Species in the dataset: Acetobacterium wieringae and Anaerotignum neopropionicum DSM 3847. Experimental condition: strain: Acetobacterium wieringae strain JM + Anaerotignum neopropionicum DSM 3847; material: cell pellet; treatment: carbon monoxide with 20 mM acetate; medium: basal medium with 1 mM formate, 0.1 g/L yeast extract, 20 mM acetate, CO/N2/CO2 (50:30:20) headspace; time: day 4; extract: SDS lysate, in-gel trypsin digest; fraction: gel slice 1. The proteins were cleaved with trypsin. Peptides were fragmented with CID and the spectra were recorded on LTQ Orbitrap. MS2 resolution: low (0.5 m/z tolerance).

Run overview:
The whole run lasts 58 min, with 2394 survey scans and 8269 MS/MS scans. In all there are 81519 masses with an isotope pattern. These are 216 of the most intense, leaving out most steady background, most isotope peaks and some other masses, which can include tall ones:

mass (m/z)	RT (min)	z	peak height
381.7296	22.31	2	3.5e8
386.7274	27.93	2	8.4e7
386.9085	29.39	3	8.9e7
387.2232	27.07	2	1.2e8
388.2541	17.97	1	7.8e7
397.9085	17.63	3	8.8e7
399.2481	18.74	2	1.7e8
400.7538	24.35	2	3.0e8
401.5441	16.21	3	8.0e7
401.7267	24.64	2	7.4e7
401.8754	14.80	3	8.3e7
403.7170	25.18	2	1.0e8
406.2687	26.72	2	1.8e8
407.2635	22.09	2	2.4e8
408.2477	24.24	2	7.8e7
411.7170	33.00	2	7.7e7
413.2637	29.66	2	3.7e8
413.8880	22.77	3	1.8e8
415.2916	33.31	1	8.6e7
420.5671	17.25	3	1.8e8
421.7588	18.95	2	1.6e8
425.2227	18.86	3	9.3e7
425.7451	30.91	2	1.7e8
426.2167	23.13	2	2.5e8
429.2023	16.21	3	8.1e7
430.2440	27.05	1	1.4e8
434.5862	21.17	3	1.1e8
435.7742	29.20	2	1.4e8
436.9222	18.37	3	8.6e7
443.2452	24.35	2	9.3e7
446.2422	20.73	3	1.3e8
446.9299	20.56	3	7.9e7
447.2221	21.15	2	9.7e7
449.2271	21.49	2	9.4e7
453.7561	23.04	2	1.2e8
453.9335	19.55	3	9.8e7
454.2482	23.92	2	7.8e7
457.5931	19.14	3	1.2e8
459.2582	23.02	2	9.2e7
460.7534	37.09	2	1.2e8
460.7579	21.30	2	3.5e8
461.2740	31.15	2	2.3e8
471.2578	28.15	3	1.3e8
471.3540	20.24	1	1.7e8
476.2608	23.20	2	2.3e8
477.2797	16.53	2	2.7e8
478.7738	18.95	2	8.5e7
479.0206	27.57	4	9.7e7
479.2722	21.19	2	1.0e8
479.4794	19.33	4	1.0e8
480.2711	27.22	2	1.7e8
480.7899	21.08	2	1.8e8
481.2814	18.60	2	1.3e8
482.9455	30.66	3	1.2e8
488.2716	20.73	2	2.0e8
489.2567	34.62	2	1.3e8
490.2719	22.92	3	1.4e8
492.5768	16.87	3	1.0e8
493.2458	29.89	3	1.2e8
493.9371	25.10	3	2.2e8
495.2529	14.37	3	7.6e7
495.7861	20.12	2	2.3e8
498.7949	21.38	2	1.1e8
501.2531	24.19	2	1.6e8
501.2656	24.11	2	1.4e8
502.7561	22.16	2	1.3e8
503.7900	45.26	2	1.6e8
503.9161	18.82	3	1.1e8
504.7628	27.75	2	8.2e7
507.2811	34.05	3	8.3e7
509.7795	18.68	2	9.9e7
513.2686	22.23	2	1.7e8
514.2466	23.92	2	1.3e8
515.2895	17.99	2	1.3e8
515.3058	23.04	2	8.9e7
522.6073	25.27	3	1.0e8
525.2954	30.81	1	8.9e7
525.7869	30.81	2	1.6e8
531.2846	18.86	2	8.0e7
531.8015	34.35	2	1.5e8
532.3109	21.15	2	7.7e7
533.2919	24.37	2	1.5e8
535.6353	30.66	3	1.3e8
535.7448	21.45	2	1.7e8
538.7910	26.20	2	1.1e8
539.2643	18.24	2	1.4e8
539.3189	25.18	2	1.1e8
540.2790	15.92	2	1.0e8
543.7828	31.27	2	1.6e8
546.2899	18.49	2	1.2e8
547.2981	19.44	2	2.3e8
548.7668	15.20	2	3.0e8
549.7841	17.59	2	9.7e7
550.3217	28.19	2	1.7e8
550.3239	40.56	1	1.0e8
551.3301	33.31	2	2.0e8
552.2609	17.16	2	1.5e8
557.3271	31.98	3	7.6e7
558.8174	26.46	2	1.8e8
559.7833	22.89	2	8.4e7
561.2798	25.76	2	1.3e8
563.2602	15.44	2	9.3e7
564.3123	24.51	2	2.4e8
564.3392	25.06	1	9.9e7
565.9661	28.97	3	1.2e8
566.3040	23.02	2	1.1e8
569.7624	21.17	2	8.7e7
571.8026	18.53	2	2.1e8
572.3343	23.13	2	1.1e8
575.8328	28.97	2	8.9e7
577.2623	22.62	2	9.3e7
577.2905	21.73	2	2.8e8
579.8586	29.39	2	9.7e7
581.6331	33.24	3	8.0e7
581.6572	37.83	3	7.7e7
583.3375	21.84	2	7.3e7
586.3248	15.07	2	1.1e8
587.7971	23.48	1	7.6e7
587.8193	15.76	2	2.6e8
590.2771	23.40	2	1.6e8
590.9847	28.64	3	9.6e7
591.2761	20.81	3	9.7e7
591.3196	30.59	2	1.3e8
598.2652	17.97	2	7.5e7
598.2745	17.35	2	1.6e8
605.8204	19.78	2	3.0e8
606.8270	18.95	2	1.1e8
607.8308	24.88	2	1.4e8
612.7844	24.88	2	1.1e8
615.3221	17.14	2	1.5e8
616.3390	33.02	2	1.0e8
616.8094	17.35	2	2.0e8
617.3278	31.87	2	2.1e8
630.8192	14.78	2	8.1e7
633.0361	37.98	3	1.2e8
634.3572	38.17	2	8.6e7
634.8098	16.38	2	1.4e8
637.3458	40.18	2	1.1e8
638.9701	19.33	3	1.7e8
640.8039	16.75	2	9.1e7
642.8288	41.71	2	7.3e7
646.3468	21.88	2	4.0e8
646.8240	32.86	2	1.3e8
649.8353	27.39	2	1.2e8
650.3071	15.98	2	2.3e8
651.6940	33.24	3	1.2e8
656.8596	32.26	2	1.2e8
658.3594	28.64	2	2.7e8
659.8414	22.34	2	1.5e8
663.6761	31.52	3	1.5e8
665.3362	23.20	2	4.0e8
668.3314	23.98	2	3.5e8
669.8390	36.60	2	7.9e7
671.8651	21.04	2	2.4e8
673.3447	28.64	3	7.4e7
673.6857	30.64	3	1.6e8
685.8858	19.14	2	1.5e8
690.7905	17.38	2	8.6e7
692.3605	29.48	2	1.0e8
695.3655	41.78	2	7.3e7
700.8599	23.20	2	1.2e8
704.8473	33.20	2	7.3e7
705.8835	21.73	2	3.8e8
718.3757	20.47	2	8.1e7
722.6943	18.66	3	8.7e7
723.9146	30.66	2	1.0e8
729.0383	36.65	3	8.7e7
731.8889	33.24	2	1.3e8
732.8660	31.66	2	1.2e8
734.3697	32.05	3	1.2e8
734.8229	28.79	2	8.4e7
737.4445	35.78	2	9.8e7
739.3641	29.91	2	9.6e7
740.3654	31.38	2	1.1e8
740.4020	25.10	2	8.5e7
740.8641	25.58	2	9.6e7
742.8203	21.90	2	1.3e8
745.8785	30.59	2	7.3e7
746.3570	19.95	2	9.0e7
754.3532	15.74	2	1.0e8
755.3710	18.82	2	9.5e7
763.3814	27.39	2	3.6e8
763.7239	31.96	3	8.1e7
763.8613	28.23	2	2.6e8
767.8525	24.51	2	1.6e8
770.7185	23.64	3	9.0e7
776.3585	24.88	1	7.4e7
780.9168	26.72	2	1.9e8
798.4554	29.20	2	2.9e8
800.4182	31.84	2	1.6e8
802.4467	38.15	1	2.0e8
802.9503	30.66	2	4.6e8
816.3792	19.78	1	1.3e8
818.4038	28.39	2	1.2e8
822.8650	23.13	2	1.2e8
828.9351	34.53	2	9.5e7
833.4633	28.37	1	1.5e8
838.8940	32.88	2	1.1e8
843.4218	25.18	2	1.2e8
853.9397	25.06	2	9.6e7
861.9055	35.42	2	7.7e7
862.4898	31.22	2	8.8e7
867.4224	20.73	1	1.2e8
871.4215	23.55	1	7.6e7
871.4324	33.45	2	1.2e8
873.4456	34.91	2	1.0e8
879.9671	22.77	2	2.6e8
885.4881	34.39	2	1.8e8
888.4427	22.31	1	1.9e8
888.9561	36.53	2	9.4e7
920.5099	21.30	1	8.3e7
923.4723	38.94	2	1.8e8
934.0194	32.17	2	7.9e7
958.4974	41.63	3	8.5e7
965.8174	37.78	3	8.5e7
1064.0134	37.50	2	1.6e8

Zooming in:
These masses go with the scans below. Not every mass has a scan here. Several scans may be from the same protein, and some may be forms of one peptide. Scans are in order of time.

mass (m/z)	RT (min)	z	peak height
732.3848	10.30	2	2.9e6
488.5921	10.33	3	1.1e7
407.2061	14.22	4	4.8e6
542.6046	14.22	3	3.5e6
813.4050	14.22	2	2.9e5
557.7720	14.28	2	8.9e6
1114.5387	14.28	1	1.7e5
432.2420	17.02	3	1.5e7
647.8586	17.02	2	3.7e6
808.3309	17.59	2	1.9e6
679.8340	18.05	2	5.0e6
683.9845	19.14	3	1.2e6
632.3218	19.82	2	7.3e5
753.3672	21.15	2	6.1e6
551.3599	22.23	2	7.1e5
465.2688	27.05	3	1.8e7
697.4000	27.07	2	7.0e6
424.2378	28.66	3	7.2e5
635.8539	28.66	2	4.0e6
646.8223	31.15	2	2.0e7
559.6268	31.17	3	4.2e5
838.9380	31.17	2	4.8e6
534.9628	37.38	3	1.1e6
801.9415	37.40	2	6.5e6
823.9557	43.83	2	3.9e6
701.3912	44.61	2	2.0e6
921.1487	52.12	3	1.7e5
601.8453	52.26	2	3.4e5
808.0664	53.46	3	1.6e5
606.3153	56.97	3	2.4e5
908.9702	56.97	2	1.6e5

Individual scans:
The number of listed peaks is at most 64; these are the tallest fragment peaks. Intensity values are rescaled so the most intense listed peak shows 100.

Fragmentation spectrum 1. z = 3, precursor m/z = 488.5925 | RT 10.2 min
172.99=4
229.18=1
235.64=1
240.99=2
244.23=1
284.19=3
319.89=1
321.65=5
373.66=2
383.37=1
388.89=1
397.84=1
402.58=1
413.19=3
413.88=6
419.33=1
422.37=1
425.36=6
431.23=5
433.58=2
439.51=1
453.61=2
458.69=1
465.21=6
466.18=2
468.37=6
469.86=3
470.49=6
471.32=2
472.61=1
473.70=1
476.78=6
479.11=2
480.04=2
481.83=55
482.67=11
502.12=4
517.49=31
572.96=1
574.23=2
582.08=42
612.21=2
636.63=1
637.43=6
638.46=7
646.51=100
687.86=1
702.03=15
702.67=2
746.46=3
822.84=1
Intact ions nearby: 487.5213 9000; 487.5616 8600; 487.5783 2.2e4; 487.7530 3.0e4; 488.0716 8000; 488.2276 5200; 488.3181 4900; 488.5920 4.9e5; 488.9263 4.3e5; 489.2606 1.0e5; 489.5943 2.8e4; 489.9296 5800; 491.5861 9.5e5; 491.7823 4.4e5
Explained peaks: 638.46: y6, 481.83: y9^2+, 517.49: y10^2+, 582.08: y11^2+, 646.51: y12^2+, 172.99: b2, 431.23: b4, 502.12: b5, 413.88: b8^2+, 284.19: b3-H2O, 413.19: b4-H2O
Likeliest peptide: ATEEAPARPAPTPR - 99%

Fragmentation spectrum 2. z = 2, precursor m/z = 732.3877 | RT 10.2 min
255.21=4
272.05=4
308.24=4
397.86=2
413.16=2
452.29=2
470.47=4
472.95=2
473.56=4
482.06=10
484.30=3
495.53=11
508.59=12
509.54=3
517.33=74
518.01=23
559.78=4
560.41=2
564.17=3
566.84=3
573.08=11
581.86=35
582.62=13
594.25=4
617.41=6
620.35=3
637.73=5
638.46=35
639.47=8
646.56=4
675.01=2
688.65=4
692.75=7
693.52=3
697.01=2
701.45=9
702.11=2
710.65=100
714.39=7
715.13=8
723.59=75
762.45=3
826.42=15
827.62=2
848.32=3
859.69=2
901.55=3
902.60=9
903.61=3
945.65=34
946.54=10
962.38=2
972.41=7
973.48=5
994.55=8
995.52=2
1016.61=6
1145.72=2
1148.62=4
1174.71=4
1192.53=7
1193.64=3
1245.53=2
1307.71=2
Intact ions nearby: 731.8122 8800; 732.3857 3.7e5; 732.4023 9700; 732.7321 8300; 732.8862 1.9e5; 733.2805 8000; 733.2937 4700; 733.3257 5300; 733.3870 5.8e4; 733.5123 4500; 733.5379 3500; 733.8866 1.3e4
Same neutral mass as scan 1, at another charge and at about the same time. Shared peaks include scan 1's y6, y9^2+, y10^2+, y11^2+ and y12^2+.
Explained peaks: 272.05: y2, 470.47: y4, 638.46: y6, 397.86: y7^2+, 482.06: y9^2+, 517.33: y10^2+, 581.86: y11^2+, 646.56: y12^2+, 697.01: y13^2+, 826.42: b8, 994.55: b10, 1192.53: b12, 255.21: y2-NH3, 452.29: y4-H2O, 620.35: y6-H2O, 945.65: y9-NH3, 1016.61: y10-NH3, 508.59: y10-H2O^2+, 1145.72: y11-NH3, 573.08: y11-H2O^2+, 413.16: b4-H2O, 484.30: b5-H2O, 1174.71: b12-H2O, 723.59: prec-H2O^2+, 639.47: y6 iso1, 827.62: b8 iso1, 946.54: y9-NH3 iso1, 995.52: b10 iso1, 1193.64: b12 iso1
Likeliest peptide: ATEEAPARPAPTPR - 99%

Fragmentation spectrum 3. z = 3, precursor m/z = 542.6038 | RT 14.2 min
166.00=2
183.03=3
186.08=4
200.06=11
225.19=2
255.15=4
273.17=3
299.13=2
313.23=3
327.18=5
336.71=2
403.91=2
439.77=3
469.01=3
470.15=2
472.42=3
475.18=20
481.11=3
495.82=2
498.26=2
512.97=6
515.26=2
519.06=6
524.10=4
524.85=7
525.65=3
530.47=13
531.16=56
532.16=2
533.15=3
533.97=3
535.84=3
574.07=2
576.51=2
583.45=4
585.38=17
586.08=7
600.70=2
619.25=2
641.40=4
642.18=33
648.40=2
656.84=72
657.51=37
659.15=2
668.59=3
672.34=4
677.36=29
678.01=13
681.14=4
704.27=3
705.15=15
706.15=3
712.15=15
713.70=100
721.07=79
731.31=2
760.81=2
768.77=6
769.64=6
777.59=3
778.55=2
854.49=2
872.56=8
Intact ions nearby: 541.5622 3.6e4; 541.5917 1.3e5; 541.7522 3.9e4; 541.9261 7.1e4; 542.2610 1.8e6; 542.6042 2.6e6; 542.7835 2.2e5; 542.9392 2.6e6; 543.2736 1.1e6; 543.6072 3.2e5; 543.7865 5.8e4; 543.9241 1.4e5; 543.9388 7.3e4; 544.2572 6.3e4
Explained peaks: 472.42: y4, 672.34: y6, 535.84: y10^2+, 585.38: y11^2+, 642.18: y12^2+, 677.36: y13^2+, 721.07: y14^2+, 186.08: b2, 273.17: b3, 712.15: y14-H2O^2+, 475.18: y14-H2O^3+, 255.15: b3-H2O
Likeliest peptide: ANSAIVHGGFAESHTK - 99%

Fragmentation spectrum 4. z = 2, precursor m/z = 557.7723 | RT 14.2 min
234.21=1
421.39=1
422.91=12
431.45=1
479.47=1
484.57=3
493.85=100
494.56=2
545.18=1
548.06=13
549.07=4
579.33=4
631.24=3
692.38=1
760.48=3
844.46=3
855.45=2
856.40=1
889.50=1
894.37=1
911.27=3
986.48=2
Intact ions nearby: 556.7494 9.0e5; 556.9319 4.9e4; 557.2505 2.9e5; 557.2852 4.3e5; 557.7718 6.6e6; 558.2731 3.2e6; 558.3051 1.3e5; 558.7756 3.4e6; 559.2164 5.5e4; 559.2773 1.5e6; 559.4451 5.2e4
Explained peaks: 631.24: y6, 760.48: y7, 493.85: y9^2+, 911.27: b9
Likeliest peptide: GAPEEAENLGK - 99%

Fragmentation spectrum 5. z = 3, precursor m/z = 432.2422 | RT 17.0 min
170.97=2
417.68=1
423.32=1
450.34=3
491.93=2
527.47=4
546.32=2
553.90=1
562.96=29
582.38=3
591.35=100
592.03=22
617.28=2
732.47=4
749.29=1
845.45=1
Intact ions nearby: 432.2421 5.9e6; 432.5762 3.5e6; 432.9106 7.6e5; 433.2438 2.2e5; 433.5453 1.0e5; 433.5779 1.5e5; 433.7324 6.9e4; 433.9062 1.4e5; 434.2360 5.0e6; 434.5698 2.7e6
Explained peaks: 546.32: y5, 617.28: y6, 732.47: y7, 845.45: y8, 491.93: y9^2+, 527.47: y10^2+, 562.96: y11^2+, 591.35: y12^2+, 450.34: b5, 749.29: b8, 582.38: y12-H2O^2+
Likeliest peptide: IGAAHIDAINTAK - 99%

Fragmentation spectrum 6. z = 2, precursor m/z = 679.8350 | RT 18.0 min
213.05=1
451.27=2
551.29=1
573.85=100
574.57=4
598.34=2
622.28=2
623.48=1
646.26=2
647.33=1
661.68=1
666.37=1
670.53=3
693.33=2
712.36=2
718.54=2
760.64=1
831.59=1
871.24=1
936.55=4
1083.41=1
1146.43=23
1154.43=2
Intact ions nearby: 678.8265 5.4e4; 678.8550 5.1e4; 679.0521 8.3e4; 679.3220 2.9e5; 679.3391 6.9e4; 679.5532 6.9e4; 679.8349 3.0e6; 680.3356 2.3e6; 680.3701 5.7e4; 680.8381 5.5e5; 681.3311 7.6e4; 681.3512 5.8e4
Explained peaks: 622.28: y5, 936.55: y8, 1146.43: y10, 573.85: y10^2+, 666.37: b6
Likeliest peptide: IVPINEAAC[Carbamidomethyl]DEK - 99%

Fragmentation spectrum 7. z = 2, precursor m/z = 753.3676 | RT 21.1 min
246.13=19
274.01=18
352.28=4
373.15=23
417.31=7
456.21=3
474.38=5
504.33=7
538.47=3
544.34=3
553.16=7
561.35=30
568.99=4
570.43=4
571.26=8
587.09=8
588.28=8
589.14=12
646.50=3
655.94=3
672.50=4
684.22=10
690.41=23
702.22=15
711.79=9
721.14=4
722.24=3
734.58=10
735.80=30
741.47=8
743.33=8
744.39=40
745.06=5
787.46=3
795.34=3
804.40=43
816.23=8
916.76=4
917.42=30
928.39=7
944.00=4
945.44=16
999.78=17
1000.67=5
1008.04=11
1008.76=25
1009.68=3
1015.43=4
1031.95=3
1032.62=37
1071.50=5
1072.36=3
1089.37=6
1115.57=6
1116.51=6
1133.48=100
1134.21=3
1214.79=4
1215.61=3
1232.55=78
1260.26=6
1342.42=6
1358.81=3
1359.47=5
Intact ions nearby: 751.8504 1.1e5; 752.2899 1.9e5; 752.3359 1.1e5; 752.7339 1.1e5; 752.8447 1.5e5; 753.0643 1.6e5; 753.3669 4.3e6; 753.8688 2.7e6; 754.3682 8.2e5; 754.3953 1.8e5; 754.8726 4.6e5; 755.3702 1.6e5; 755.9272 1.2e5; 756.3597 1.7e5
Explained peaks: 417.31: y4, 504.33: y5, 561.35: y6, 690.41: y7, 804.40: y8, 917.42: y9, 1032.62: y10, 1133.48: y11, 1232.55: y12, 274.01: b2, 373.15: b3, 474.38: b4, 589.14: b5, 702.22: b6, 816.23: b7, 945.44: b8, 1089.37: b10, 1359.47: b13, 544.34: y6-NH3, 787.46: y8-NH3, 1015.43: y10-NH3, 1115.57: y11-H2O, 456.21: b4-H2O, 571.26: b5-H2O, 684.22: b6-H2O, 928.39: b8-NH3, 1071.50: b10-H2O, 1342.42: b13-NH3, 246.13: y2 or a2, 744.39: prec-H2O^2+
Likeliest peptide: C[Carbamidomethyl]IVTDLNEGSGNVK - 99%

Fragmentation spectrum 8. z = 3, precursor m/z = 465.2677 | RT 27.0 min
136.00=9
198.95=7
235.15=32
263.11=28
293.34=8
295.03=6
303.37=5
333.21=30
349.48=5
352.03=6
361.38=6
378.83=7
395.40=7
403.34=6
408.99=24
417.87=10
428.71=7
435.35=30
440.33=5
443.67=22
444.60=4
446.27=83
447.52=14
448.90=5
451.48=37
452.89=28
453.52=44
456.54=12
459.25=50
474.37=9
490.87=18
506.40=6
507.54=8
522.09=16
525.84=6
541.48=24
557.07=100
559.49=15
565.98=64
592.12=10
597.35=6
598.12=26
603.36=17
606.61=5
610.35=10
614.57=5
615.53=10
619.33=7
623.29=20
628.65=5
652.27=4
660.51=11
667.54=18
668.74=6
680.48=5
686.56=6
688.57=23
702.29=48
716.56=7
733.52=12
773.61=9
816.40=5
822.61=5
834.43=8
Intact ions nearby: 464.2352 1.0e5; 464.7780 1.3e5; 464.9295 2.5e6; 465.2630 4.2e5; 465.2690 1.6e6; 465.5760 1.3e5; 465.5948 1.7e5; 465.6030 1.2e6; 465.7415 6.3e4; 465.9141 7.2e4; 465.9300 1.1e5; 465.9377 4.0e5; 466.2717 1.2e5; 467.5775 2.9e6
Explained peaks: 333.21: y3, 446.27: y4, 660.51: y6, 565.98: y10^2+, 263.11: b2, 506.40: b4, 619.33: b5, 733.52: b6, 834.43: b7, 417.87: b7^2+, 474.37: b8^2+, 816.40: b7-H2O, 235.15: a2, 559.49: y5 or b10^2+, 459.25: prec-H2O^3+, 136.00: immonium Y
Likeliest peptide: YVKDLNTLIGEK picked at isotope +1 - 99%

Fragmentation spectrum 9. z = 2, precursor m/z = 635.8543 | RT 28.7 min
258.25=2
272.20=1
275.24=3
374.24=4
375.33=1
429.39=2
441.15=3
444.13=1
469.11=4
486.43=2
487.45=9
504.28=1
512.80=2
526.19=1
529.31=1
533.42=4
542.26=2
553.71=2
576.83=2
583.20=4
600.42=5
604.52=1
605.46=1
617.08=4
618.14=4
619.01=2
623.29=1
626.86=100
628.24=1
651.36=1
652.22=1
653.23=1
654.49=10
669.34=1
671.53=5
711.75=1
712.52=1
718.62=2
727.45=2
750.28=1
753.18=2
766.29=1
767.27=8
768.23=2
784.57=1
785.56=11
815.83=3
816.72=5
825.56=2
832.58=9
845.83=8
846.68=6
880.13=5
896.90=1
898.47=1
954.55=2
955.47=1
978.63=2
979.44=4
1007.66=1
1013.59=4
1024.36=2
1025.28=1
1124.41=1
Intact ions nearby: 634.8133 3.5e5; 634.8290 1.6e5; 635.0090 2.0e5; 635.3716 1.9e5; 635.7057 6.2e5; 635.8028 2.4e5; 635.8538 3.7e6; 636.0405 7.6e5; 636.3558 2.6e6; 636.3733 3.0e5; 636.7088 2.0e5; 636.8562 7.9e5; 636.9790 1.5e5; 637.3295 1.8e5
Explained peaks: 275.24: y2, 374.24: y3, 487.45: y4, 785.56: y7, 1013.59: y9, 767.27: b7-NH3, 979.44: b9-NH3, 654.49: y6-NH3 or b6-NH3, 626.86: prec-H2O^2+, 375.33: y3 iso1, 768.23: b7-NH3 iso1
Likeliest peptide: QEDINALLVQK - 99%

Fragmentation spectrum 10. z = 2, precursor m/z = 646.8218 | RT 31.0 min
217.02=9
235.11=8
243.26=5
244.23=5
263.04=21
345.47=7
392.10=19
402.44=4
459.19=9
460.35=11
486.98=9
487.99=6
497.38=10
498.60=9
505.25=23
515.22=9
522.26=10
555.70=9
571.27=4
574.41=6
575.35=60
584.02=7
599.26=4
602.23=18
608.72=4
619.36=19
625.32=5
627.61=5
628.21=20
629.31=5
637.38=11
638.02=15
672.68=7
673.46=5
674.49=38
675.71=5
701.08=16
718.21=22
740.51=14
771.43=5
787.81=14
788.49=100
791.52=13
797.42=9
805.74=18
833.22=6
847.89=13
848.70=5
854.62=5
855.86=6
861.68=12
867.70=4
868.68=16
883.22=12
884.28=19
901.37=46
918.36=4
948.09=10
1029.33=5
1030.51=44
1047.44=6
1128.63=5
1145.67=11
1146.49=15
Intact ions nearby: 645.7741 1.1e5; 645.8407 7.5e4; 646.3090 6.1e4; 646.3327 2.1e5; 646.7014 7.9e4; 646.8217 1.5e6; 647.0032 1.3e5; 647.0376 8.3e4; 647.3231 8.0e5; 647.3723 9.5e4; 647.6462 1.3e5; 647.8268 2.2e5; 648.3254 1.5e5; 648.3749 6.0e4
Explained peaks: 345.47: y3, 460.35: y4, 575.35: y5, 674.49: y6, 788.49: y7, 901.37: y8, 1030.51: y9, 1145.67: y10, 263.04: b2, 392.10: b3, 505.25: b4, 619.36: b5, 718.21: b6, 833.22: b7, 1047.44: b9, 1146.49: b10, 771.43: y7-NH3, 602.23: b5-NH3, 1029.33: b9-H2O, 235.11: a2, 638.02: prec-H2O^2+
Likeliest peptide: FDELNVDDVVK - 99%

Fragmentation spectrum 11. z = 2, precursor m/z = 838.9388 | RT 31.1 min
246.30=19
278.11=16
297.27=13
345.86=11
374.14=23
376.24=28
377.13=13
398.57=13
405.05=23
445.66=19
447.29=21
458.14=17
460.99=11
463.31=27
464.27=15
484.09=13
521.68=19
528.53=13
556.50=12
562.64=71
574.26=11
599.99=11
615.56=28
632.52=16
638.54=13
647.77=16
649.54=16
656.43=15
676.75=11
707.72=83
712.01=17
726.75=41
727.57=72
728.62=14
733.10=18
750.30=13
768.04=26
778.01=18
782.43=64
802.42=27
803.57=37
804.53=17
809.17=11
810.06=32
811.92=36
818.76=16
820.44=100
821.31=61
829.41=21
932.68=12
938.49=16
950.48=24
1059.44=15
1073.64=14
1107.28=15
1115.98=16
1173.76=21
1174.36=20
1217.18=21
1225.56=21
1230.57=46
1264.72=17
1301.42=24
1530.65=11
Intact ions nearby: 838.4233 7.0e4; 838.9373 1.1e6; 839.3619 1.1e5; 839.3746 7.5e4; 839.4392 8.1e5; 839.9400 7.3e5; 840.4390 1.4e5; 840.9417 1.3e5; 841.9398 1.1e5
Explained peaks: 246.30: y2, 727.57: y7, 1059.44: y10, 1173.76: y12, 1230.57: y13, 1301.42: y14, 707.72: y15^2+, 376.24: b3, 447.29: b4, 950.48: b10, 1530.65: b16, 728.62: y7 iso1
Likeliest peptide: VYLAGGGC[Carbamidomethyl]GDPGLLTVK - 99%

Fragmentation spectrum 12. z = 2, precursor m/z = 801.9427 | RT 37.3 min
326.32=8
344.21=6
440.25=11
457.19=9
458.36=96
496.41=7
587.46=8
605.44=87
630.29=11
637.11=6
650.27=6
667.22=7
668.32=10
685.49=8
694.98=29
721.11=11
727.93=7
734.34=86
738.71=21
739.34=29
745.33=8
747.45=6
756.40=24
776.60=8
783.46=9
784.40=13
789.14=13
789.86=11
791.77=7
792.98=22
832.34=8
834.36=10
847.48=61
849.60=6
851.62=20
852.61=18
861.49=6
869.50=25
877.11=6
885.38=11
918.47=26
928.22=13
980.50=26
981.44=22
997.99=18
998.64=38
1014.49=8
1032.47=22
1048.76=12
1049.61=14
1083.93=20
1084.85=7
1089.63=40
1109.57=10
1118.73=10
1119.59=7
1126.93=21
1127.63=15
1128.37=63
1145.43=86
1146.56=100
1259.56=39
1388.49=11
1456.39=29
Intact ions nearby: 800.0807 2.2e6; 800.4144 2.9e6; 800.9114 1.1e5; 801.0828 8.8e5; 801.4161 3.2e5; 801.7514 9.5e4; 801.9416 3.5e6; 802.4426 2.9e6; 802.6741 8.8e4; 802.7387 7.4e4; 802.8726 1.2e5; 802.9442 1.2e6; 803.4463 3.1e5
Explained peaks: 458.36: y4, 605.44: y5, 734.34: y6, 847.48: y7, 918.47: y8, 1032.47: y9, 1089.63: y10, 1146.56: y11, 1259.56: y12, 630.29: y12^2+, 1388.49: y13, 694.98: y13^2+, 745.33: y14^2+, 457.19: b4, 685.49: b7, 756.40: b8, 869.50: b9, 998.64: b10, 1145.43: b11, 1014.49: y9-H2O, 326.32: b3-H2O, 496.41: b5-H2O, 667.22: b7-H2O, 668.32: b7-NH3, 739.34: b8-NH3, 980.50: b10-H2O, 1127.63: b11-H2O, 440.25: y4-H2O or b4-NH3, 792.98: prec-H2O^2+
Likeliest peptide: ITELGGNAIEFPTIK - 99%

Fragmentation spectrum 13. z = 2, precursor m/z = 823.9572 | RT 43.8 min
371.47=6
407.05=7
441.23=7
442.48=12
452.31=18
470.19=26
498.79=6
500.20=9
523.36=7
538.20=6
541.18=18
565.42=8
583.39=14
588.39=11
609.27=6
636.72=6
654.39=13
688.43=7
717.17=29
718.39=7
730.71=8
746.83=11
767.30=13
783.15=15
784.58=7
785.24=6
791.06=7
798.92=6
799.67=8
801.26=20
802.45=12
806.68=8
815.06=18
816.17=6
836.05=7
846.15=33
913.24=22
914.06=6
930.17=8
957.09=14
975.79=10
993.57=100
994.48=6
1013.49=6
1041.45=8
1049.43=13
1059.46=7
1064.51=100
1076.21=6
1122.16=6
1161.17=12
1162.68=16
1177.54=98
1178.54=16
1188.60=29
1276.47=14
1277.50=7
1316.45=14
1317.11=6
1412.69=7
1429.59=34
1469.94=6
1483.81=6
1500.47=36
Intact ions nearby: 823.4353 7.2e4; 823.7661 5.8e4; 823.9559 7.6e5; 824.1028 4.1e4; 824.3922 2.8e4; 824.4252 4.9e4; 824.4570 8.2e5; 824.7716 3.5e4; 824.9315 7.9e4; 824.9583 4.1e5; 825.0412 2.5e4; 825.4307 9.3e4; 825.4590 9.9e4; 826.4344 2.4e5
Explained peaks: 588.39: y5, 717.17: y6, 846.15: y7, 993.57: y8, 1064.51: y9, 1177.54: y10, 1276.47: y11, 767.30: y14^2+, 470.19: b5, 583.39: b6, 654.39: b7, 801.26: b8, 930.17: b9, 1059.46: b10, 1188.60: b11, 1316.45: b12, 1429.59: b13, 1500.47: b14, 441.23: y4-H2O, 452.31: b5-H2O, 565.42: b6-H2O, 1041.45: b10-H2O, 1412.69: b13-NH3, 1483.81: b14-NH3, 815.06: prec-H2O^2+, 802.45: b8 iso1, 994.48: y8 iso1, 1178.54: y10 iso1, 1277.50: y11 iso1
Likeliest peptide: IGSLVLAFEEEQLAK - 99%

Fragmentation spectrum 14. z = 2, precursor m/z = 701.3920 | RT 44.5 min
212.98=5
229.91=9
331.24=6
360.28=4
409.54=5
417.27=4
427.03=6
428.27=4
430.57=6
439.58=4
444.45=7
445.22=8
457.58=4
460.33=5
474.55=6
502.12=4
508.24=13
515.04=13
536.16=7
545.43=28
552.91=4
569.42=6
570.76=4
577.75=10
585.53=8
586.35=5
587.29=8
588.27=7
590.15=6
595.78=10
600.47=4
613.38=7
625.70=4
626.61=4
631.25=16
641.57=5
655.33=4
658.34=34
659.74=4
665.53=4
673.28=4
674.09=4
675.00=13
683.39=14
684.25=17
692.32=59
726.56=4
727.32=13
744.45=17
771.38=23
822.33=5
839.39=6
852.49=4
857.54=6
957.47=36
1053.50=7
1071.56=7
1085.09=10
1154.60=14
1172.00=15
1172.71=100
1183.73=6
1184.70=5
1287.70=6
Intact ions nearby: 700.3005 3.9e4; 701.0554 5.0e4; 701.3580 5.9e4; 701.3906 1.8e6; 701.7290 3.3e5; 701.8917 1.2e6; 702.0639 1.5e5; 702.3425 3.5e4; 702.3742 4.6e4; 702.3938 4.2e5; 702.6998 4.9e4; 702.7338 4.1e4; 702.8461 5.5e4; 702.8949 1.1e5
Explained peaks: 331.24: y3, 545.43: y5, 658.34: y6, 771.38: y7, 957.47: y8, 1172.71: y10, 229.91: b2, 445.22: b4, 631.25: b5, 744.45: b6, 857.54: b7, 1071.56: b9, 1154.60: y10-H2O, 577.75: y10-H2O^2+, 212.98: b2-NH3, 613.38: b5-H2O, 727.32: b6-NH3, 839.39: b7-H2O, 1053.50: b9-H2O, 417.27: a4, 692.32: prec-H2O^2+
Likeliest peptide: TQSQWLIDVLAK - 99%

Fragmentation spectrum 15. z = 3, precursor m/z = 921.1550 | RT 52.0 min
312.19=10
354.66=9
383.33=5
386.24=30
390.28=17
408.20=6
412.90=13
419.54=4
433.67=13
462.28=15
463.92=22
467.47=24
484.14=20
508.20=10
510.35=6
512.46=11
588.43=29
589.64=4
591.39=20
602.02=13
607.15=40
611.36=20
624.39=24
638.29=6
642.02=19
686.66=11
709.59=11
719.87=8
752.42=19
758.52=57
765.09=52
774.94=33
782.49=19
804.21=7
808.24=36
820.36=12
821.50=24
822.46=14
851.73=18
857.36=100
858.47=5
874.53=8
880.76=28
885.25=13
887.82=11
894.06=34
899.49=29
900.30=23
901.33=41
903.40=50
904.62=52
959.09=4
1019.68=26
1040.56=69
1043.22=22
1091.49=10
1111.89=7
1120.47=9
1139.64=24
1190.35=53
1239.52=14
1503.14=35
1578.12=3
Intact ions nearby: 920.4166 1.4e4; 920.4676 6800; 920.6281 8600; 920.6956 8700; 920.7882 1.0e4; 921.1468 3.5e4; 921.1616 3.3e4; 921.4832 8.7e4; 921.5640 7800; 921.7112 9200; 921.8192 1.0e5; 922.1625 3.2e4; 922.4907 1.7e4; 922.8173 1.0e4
Explained peaks: 462.28: y4, 820.36: y7, 602.02: y11^2+, 857.36: y16^2+, 959.09: y18^2+, 1040.56: y19^2+, 1091.49: y20^2+, 1139.64: y21^2+, 1190.35: y22^2+, 1239.52: y23^2+, 383.33: b4, 484.14: b5, 752.42: b14^2+, 1019.68: b20-H2O^2+, 686.66: b13-H2O^2+ or y13^2+
Likeliest peptide: GILVTPTYFGNLLIGPDAVNEDTVDK - 95%

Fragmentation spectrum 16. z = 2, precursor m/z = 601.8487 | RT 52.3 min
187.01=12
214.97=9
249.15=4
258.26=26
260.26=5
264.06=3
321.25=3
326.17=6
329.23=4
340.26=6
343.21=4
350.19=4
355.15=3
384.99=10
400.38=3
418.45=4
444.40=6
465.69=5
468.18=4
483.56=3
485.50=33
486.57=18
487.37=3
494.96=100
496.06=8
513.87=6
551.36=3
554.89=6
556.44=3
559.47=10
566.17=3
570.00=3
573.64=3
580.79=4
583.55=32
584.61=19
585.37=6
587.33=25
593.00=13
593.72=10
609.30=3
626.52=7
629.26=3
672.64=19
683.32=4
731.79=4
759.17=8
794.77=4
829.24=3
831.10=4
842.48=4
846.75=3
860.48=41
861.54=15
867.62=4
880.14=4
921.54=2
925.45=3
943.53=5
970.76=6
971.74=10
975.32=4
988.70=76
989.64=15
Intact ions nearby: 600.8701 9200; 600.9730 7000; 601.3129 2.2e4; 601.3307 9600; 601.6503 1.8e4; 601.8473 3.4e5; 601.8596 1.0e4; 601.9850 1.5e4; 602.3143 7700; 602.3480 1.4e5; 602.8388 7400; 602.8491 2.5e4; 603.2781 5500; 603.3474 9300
Explained peaks: 260.26: y2, 444.40: y4, 559.47: y5, 672.64: y6, 860.48: y8, 988.70: y9, 494.96: y9^2+, 214.97: b2, 343.21: b3, 400.38: b4, 943.53: b9, 842.48: y8-H2O, 971.74: y9-NH3, 326.17: b3-NH3, 626.52: b6-H2O, 187.01: a2, 593.00: prec-H2O^2+, 593.72: prec-NH3^2+, 861.54: y8 iso1, 989.64: y9 iso1
Likeliest peptide: TIQGMLDAILK - 99%

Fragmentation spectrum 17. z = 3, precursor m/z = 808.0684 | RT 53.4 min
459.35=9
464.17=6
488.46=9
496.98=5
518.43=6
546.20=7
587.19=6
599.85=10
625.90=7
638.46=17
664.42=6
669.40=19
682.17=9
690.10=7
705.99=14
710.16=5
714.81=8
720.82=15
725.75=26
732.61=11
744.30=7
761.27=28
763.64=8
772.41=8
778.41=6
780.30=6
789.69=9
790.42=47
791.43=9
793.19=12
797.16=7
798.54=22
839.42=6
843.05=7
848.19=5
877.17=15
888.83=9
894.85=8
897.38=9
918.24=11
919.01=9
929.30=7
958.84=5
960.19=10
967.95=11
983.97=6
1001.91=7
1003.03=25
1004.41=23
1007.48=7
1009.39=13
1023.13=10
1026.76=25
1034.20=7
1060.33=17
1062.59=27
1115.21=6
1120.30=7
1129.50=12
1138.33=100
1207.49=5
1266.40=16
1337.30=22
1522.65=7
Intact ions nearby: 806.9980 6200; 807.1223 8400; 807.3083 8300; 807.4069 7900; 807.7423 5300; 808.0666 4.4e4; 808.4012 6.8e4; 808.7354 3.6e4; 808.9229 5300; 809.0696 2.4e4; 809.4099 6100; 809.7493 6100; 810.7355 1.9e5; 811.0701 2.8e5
Explained peaks: 488.46: y5, 587.19: y6, 772.41: y8, 744.30: y15^2+, 1062.59: y20^2+, 459.35: b5, 546.20: b6, 1266.40: b12, 669.40: b13^2+, 725.75: b14^2+, 761.27: b15^2+, 967.95: b19^2+, 1060.33: b21^2+, 1138.33: b23^2+, 1129.50: b23-H2O^2+, 778.41: a8
Likeliest peptide: GAGIC[Carbamidomethyl]SPYEM[Oxidation]AIALAENAVANGVK - 90%

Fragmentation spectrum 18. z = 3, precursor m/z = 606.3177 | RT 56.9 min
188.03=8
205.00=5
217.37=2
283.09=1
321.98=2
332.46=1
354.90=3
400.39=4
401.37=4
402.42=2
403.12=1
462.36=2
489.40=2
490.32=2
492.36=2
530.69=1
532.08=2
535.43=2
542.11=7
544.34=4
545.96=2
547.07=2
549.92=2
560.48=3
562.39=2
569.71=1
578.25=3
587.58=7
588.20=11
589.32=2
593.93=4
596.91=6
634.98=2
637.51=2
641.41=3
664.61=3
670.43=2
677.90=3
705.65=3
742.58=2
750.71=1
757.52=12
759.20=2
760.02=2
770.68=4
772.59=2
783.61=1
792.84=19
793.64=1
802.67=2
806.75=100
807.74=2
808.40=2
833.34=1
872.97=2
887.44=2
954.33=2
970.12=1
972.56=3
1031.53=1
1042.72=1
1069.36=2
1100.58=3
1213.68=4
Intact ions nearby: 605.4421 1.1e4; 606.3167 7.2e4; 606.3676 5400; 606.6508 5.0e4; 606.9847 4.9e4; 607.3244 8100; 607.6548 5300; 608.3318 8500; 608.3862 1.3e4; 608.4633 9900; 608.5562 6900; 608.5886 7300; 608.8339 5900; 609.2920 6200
Explained peaks: 205.00: y1, 593.93: y10^2+, 544.34: b5, 972.56: b9, 1100.58: b10, 1213.68: b11, 757.52: b14^2+, 806.75: b15^2+, 188.03: y1-NH3
Likeliest peptide: SDEVLSELVQLGDKVW - 99%

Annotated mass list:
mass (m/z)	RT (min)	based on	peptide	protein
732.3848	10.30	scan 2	ATEEAPARPAPTPR	ispH
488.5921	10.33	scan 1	ATEEAPARPAPTPR	ispH
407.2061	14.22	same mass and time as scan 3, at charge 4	ANSAIVHGGFAESHTK	NAD(P)/FAD-dependent oxidoreductase (A0A5D0WI70)
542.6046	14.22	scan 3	ANSAIVHGGFAESHTK	NAD(P)/FAD-dependent oxidoreductase (A0A5D0WI70)
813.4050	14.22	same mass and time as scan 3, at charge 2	ANSAIVHGGFAESHTK	NAD(P)/FAD-dependent oxidoreductase (A0A5D0WI70)
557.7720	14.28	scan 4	GAPEEAENLGK	hemC
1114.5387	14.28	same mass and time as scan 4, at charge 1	GAPEEAENLGK	hemC
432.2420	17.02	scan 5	IGAAHIDAINTAK	hemC
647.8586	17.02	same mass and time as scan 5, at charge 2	IGAAHIDAINTAK	hemC
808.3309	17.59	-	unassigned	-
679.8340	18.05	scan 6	IVPINEAAC[Carbamidomethyl]DEK	hemC
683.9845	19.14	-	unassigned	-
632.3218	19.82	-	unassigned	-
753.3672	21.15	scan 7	C[Carbamidomethyl]IVTDLNEGSGNVK	ispH
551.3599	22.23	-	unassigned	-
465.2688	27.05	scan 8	YVKDLNTLIGEK picked at isotope +1	ispH
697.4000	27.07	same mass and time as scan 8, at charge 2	YVKDLNTLIGEK picked at isotope +1	ispH
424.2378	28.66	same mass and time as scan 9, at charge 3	QEDINALLVQK	hemC
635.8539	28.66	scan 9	QEDINALLVQK	hemC
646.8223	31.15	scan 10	FDELNVDDVVK	ispH
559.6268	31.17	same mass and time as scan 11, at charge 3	VYLAGGGC[Carbamidomethyl]GDPGLLTVK	hemC
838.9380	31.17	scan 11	VYLAGGGC[Carbamidomethyl]GDPGLLTVK	hemC
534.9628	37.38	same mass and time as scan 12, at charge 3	ITELGGNAIEFPTIK	hemC
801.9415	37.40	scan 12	ITELGGNAIEFPTIK	hemC
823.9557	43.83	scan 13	IGSLVLAFEEEQLAK	NAD(P)/FAD-dependent oxidoreductase (A0A5D0WI70)
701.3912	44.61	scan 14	TQSQWLIDVLAK	hemC
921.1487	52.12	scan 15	GILVTPTYFGNLLIGPDAVNEDTVDK	NAD(P)/FAD-dependent oxidoreductase (A0A5D0WI70)
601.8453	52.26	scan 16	TIQGMLDAILK	hemC
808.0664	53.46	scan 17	GAGIC[Carbamidomethyl]SPYEM[Oxidation]AIALAENAVANGVK	NAD(P)/FAD-dependent oxidoreductase (A0A5D0WI70)
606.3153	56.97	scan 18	SDEVLSELVQLGDKVW	ispH
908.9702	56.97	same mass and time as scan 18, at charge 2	SDEVLSELVQLGDKVW	ispH

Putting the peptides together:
- Scans 1, 2, 7, 8, 10 and 18: 5 peptides of 4-hydroxy-3-methylbut-2-enyl diphosphate reductase (ispH, A0A1F2PHE8). These scans cover residues 370-399, 456-467, 509-519 and 670-683 of its 751 residues.
- Scans 3, 13, 15 and 17: 4 peptides of NAD(P)/FAD-dependent oxidoreductase (FXB42_15045, A0A5D0WI70). These scans cover residues 43-58, 85-99, 142-165 and 251-276 of its 486 residues.
- Scans 4, 5, 6, 9, 11, 12, 14 and 16: 8 peptides of Porphobilinogen deaminase (hemC, A0ABY6HIM3). These scans cover residues 15-26, 279-289, 306-322, 367-377, 575-601, 752-764 and 791-801 of its 805 residues.